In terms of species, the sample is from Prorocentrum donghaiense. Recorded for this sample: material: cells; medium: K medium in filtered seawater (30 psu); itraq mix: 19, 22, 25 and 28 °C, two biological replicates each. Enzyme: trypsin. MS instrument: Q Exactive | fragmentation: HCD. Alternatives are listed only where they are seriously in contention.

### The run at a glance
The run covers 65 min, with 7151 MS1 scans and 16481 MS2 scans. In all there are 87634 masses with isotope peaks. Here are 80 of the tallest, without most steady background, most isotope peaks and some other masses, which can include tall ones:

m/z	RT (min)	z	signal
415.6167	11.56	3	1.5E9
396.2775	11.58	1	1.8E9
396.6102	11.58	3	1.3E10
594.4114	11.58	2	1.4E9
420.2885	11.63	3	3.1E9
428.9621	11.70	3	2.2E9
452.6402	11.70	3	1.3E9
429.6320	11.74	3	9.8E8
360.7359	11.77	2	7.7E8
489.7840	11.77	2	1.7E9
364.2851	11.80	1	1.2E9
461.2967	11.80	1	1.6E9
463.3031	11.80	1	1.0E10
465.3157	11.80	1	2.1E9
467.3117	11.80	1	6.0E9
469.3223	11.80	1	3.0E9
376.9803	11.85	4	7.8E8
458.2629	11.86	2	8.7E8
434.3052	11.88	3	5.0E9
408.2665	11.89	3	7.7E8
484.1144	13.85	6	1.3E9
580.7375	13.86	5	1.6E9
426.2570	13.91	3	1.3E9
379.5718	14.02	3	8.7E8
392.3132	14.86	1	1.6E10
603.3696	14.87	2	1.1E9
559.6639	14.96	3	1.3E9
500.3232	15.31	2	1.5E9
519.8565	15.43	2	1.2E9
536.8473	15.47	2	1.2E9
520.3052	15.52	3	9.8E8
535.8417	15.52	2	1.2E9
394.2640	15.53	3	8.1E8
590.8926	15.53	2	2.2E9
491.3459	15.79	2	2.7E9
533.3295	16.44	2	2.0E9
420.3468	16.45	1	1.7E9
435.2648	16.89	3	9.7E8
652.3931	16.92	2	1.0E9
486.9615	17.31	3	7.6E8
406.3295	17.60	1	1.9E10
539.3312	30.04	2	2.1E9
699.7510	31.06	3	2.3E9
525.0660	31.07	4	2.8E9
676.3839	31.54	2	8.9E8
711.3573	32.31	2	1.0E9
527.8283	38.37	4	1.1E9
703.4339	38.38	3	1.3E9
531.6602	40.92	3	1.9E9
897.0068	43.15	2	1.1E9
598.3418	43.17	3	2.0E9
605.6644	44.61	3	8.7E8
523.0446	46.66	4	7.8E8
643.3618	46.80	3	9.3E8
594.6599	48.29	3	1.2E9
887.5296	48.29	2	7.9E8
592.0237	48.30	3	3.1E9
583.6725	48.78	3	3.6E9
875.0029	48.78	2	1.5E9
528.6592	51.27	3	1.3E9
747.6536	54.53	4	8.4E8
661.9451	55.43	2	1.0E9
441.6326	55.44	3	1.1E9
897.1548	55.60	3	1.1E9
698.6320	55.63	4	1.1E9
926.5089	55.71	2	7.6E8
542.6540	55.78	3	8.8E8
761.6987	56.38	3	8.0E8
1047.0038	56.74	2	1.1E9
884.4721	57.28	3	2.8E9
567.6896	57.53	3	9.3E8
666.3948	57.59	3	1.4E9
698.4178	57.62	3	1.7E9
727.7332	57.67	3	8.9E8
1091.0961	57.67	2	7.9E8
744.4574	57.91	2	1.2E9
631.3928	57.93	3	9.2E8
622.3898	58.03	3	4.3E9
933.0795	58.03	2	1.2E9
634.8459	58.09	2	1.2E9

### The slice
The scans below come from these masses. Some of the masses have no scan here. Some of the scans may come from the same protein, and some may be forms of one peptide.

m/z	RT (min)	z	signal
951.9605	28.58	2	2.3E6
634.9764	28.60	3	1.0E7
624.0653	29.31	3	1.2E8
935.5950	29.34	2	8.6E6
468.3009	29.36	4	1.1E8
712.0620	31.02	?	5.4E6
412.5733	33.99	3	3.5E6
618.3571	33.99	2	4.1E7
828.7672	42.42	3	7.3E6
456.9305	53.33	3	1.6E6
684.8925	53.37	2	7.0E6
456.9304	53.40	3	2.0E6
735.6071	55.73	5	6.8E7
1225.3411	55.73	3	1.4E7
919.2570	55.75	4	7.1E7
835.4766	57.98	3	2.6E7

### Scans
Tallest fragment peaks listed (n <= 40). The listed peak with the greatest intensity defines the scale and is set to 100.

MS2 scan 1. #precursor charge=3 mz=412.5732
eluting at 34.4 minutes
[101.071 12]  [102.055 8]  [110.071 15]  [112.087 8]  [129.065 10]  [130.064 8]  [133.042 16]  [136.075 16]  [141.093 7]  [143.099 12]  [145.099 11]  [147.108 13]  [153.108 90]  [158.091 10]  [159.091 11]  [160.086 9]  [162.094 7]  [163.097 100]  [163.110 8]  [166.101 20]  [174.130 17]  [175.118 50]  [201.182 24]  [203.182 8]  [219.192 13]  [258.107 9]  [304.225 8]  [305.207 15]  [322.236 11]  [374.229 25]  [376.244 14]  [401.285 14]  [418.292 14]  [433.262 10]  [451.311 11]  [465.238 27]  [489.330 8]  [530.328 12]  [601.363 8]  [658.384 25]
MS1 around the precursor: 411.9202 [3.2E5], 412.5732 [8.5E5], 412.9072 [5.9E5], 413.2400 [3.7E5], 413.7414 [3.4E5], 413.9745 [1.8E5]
Assignments: y1 175.12 | y3 401.29 | y4 530.33 | y5 601.36 | y6 658.38 | b1 465.24 | y1-17 158.09 | internal GAE 258.11 | immonium E 102.06 | immonium R-17 112.09 | immonium C(cam) 133.04
Top hit: [+304.2054]-C[+57.0215]LGAEILR (confident)

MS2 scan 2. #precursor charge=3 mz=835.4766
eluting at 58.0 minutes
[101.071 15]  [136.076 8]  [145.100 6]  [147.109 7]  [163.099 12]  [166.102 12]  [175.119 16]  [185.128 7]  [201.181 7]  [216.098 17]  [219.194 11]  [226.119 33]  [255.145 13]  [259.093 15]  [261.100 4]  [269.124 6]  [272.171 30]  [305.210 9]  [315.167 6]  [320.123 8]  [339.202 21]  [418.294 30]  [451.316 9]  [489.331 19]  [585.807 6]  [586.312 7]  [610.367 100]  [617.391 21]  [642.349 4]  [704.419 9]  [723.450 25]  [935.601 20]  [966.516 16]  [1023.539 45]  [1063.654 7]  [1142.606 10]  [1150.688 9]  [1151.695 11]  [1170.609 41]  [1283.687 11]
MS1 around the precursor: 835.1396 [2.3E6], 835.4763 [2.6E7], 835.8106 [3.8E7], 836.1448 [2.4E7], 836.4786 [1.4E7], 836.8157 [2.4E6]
Assignments: y1 175.12 | y2 272.17 | y5 610.37 | y6 723.45 | y8 935.60 | y9 1063.65 | y10 1150.69 | b1 418.29 | b2 489.33 | b3 617.39 | b4 704.42 | b6 966.52 | b7 1023.54 | b8 1170.61 | b9 1283.69 | y2-17 255.15 | a8 1142.61 | internal LA 185.13 | internal QS 216.10 | internal PQ 226.12 | internal SQV 315.17 | internal FDG 320.12 | internal IPQ 339.20 | immonium Q 101.07 | intact tag 305.21 | y10 iso1 1151.70
Top hit: [+304.2054]-LAQSFDGFLASQVLIPQIPR (confident)

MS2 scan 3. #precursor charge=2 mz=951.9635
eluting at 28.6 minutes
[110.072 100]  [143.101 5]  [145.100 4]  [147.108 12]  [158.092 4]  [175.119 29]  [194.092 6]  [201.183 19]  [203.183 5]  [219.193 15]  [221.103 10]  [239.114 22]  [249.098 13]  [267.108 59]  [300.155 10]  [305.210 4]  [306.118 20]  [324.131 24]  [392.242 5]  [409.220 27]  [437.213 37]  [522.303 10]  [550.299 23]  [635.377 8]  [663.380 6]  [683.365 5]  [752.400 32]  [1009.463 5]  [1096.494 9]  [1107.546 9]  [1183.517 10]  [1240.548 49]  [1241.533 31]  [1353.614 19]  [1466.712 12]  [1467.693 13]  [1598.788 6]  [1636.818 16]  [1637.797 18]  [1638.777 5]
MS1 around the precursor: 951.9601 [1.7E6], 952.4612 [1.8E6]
Assignments: y1 175.12 | y10 1009.46 | y11 1096.49 | y12 1183.52 | y13 1240.55 | y14 1353.61 | y15 1466.71 | y17 1636.82 | b2 267.11 | b3 324.13 | b4 437.21 | b5 550.30 | b6 663.38 | y1-17 158.09 | b2-18 249.10 | b3-18 306.12 | a2 239.11 | a4 409.22 | a5 522.30 | internal EGL 300.16 | immonium H 110.07
Top hit: HEGLLIGSSC[+57.0215]GSTMAGAVR (confident)

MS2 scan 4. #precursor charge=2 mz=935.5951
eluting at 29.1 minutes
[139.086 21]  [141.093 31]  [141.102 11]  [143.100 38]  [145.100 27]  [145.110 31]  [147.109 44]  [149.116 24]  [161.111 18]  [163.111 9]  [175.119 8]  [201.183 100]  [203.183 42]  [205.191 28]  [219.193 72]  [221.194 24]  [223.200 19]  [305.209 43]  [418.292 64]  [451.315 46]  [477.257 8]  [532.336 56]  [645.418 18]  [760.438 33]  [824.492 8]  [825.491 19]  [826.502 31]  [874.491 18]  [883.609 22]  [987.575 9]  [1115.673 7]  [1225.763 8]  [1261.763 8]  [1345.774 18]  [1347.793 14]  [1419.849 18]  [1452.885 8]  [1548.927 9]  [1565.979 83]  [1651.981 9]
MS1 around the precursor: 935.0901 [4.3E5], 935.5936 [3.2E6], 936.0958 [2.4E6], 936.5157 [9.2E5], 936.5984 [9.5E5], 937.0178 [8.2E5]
Assignments: y1 451.32 | y2 883.61 | y5 1225.76 | y7 1452.89 | b1 418.29 | b2 532.34 | b3 645.42 | b4 760.44 | b5 874.49 | b6 987.58 | b7 1419.85 | intact tag 305.21
Top hit: [+304.2054]-LNIDNLK[+304.2054]K[+304.2054] (fairly confident)

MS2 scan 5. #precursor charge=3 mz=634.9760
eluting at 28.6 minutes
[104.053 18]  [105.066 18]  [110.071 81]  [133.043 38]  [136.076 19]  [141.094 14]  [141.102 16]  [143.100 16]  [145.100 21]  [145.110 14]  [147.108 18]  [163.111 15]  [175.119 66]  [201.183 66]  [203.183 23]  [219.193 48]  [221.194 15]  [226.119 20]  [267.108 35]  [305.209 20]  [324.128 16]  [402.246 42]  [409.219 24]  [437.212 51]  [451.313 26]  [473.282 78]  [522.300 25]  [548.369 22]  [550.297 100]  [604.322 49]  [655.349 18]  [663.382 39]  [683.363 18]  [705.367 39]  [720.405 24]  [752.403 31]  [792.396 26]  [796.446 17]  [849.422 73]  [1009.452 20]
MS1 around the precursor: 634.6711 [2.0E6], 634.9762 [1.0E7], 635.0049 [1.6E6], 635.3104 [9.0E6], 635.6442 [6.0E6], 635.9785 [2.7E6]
The same neutral mass as scan 3, in a different charge state and at about the same time. Recurring here: scan 3's b2, b3, b4, b5, b6, y1 and y10.
Assignments: y1 175.12 | y4 402.25 | y5 473.28 | y6 604.32 | y7 705.37 | y8 792.40 | y9 849.42 | y10 1009.45 | b2 267.11 | b3 324.13 | b4 437.21 | b5 550.30 | b6 663.38 | b7 720.41 | a4 409.22 | a5 522.30 | immonium M 104.05 | immonium H 110.07 | immonium C(cam) 133.04
Top hit: HEGLLIGSSC[+57.0215]GSTMAGAVR (confident)

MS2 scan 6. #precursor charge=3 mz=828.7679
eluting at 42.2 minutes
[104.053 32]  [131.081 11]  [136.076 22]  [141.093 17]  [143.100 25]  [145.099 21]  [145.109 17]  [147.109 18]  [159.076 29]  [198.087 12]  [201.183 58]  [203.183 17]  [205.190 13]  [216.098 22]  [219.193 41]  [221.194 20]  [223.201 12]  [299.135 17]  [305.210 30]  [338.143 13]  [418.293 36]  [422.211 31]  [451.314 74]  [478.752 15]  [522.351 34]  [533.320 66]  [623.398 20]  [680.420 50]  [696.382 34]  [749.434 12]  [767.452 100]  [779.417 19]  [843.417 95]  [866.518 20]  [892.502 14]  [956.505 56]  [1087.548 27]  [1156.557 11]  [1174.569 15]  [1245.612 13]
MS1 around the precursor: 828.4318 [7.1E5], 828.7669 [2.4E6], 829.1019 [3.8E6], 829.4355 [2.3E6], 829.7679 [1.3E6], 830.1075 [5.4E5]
Assignments: y1 451.31 | y2 522.35 | y3 623.40 | y4 680.42 | y5 767.45 | y6 866.52 | b1 418.29 | b2 533.32 | b3 696.38 | b4 843.42 | b5 956.51 | b6 1087.55 | b7 1174.57 | b8 1245.61 | y5-18 749.43 | b4-64 779.42 | b5-64 892.50 | b7-18 1156.56 | internal SA-28 131.08 | internal SA 159.08 | internal SAG-18 198.09 | internal SAG 216.10 | immonium M 104.05 | immonium Y 136.08 | intact tag 305.21
Top hit: [+304.2054]-LDYM[+15.9949]IMSAGTGGTVSGTAK[+304.2054] (confident)

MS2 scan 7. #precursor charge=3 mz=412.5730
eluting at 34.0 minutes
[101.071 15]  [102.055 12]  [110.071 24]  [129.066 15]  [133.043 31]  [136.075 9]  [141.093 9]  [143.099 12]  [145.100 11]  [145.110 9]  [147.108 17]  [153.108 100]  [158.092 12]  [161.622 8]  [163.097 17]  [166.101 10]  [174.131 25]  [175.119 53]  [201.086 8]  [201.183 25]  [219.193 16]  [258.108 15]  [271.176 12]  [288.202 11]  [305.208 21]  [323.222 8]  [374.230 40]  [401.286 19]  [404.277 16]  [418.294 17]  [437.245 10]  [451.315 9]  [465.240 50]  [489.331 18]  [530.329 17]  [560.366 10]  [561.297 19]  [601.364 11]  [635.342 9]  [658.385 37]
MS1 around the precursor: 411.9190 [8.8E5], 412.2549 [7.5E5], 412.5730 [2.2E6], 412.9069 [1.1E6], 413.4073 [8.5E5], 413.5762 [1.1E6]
The same precursor as scan 1 and at about the same time. The peaks in common include scan 1's b1, y1, y3, y4, y5 and y6.
Assignments: y1 175.12 | y2 288.20 | y3 401.29 | y4 530.33 | y5 601.36 | y6 658.39 | b1 465.24 | b3 635.34 | y1-17 158.09 | y2-17 271.18 | a1 437.25 | internal GAE 258.11 | immonium E 102.06 | immonium C(cam) 133.04
Top hit: [+304.2054]-C[+57.0215]LGAEILR (confident)

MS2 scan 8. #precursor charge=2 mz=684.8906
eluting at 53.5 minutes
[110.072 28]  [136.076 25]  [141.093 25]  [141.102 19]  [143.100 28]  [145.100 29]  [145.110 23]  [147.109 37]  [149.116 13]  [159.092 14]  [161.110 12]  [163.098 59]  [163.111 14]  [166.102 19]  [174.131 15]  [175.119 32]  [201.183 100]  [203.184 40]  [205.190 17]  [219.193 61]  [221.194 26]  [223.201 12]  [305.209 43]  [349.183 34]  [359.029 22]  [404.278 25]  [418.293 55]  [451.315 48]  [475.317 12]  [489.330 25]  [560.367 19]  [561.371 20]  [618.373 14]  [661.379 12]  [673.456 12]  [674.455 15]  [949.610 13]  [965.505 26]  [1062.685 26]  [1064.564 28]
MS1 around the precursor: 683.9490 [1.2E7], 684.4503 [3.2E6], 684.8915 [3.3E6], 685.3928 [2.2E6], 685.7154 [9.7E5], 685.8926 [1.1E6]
Assignments: y1 175.12 | y3 349.18 | y9 965.51 | b1 404.28 | b2 475.32
Top hit: [+304.2054]-VAVLFADSSR (fairly confident)

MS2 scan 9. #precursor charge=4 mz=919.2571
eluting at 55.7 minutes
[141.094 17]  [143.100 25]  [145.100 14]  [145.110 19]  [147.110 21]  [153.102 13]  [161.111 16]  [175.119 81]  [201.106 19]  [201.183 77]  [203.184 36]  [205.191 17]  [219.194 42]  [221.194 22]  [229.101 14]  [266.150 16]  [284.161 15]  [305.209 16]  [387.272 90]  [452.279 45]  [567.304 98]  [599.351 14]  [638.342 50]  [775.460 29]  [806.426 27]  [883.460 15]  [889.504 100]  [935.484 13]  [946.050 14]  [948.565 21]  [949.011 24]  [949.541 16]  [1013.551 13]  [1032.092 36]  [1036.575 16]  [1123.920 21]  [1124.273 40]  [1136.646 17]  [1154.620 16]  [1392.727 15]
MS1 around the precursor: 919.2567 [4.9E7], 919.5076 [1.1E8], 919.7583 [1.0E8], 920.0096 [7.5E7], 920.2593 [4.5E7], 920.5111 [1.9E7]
Assignments: y1 175.12 | y3 387.27 | y5 599.35 | y16^2 889.50 | y17^2 946.05 | y19^2 1032.09 | y26^3 1036.58 | b1 452.28 | b2 567.30 | b3 638.34 | b5 806.43 | b6 935.48 | b12^2 949.01 | y8-17 948.57 | y10-17 1136.65 | b11-18^2 883.46
Top hit: [+304.2054]-FDAPAEK[+304.2054]EDATIPM[+15.9949]PAVLTSPLRPDLVR (fairly confident); alternatively [+304.2054]-FDAPAEK[+304.2054]EDATIPMP[+15.9949]AVLTSPLRPDLVR (doubtful)
Localization is not certain.

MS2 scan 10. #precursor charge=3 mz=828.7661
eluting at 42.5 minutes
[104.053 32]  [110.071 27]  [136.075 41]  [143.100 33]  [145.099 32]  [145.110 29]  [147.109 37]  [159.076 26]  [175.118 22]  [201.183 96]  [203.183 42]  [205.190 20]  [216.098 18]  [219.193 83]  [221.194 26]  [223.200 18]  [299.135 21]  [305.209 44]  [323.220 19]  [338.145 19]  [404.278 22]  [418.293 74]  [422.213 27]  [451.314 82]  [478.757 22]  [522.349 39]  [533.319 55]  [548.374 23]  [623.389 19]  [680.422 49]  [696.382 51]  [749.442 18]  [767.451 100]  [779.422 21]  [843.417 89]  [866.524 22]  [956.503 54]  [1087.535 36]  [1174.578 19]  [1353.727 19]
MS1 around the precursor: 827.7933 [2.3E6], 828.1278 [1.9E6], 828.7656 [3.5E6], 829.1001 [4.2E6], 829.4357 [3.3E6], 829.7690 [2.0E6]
Same precursor as scan 6 and at about the same time. Shared peaks include that scan's b6, b7, y1, y2, y3, y4, y5 and y6.
Assignments: y1 451.31 | y2 522.35 | y3 623.39 | y4 680.42 | y5 767.45 | y6 866.52 | b1 418.29 | b2 533.32 | b3 696.38 | b4 843.42 | b5 956.50 | b6 1087.54 | b7 1174.58 | y5-18 749.44 | b4-64 779.42 | internal SA 159.08 | internal SAG 216.10 | immonium M 104.05 | immonium Y 136.08 | intact tag 305.21
Top hit: [+304.2054]-LDYM[+15.9949]IMSAGTGGTVSGTAK[+304.2054] (confident)

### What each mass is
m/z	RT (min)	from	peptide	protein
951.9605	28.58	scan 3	HEGLLIGSSC[+57.0215]GSTMAGAVR	Tryptophan synthase beta chain-like PALP domain-containing protein (A0ABN9SG27)
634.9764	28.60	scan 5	HEGLLIGSSC[+57.0215]GSTMAGAVR	Tryptophan synthase beta chain-like PALP domain-containing protein (A0ABN9SG27)
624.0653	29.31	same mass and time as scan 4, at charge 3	[+304.2054]-LNIDNLK[+304.2054]K[+304.2054]	Ribosomal protein (A0ABN9W6N7)
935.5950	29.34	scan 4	[+304.2054]-LNIDNLK[+304.2054]K[+304.2054]	Ribosomal protein (A0ABN9W6N7)
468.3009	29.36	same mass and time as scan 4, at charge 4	[+304.2054]-LNIDNLK[+304.2054]K[+304.2054]	Ribosomal protein (A0ABN9W6N7)
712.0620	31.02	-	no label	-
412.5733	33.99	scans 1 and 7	[+304.2054]-C[+57.0215]LGAEILR	Tryptophan synthase beta chain-like PALP domain-containing protein (A0ABN9SG27)
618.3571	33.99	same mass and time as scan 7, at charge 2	[+304.2054]-C[+57.0215]LGAEILR	Tryptophan synthase beta chain-like PALP domain-containing protein (A0ABN9SG27)
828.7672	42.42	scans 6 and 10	[+304.2054]-LDYM[+15.9949]IMSAGTGGTVSGTAK[+304.2054]	Tryptophan synthase beta chain-like PALP domain-containing protein (A0ABN9SG27)
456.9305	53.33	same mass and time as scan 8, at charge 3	[+304.2054]-VAVLFADSSR	Tryptophan synthase beta chain-like PALP domain-containing protein (A0ABN9SG27)
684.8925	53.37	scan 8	[+304.2054]-VAVLFADSSR	Tryptophan synthase beta chain-like PALP domain-containing protein (A0ABN9SG27)
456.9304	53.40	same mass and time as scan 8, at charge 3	[+304.2054]-VAVLFADSSR	Tryptophan synthase beta chain-like PALP domain-containing protein (A0ABN9SG27)
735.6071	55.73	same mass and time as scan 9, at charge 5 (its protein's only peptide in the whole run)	[+304.2054]-FDAPAEK[+304.2054]EDATIPM[+15.9949]PAVLTSPLRPDLVR (site uncertain)	Large ribosomal subunit protein uL4 C-terminal domain-containing protein (A0ABN9R6W0) (rests on one peptide)
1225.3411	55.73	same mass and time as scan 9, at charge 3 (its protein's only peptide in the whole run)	[+304.2054]-FDAPAEK[+304.2054]EDATIPM[+15.9949]PAVLTSPLRPDLVR (site uncertain)	Large ribosomal subunit protein uL4 C-terminal domain-containing protein (A0ABN9R6W0) (rests on one peptide)
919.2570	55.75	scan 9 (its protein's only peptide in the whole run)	[+304.2054]-FDAPAEK[+304.2054]EDATIPM[+15.9949]PAVLTSPLRPDLVR (site uncertain)	Large ribosomal subunit protein uL4 C-terminal domain-containing protein (A0ABN9R6W0) (rests on one peptide)
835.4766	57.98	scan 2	[+304.2054]-LAQSFDGFLASQVLIPQIPR	Ribosomal protein (A0ABN9W6N7)

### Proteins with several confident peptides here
- Scans 1, 3, 5, 6, 7, 8 and 10: 4 peptides of Tryptophan synthase beta chain-like PALP domain-containing protein (PCOR1329_LOCUS29382, A0ABN9SG27, Prorocentrum cordatum). These scans cover residues 189-196, 253-271, 353-371 and 384-393 of its 433 residues.
- Scans 2 and 4: 2 peptides of Ribosomal protein (PCOR1329_LOCUS46328, A0ABN9W6N7, Prorocentrum cordatum). These scans cover residues 4-11 and 102-121 of its 217 residues.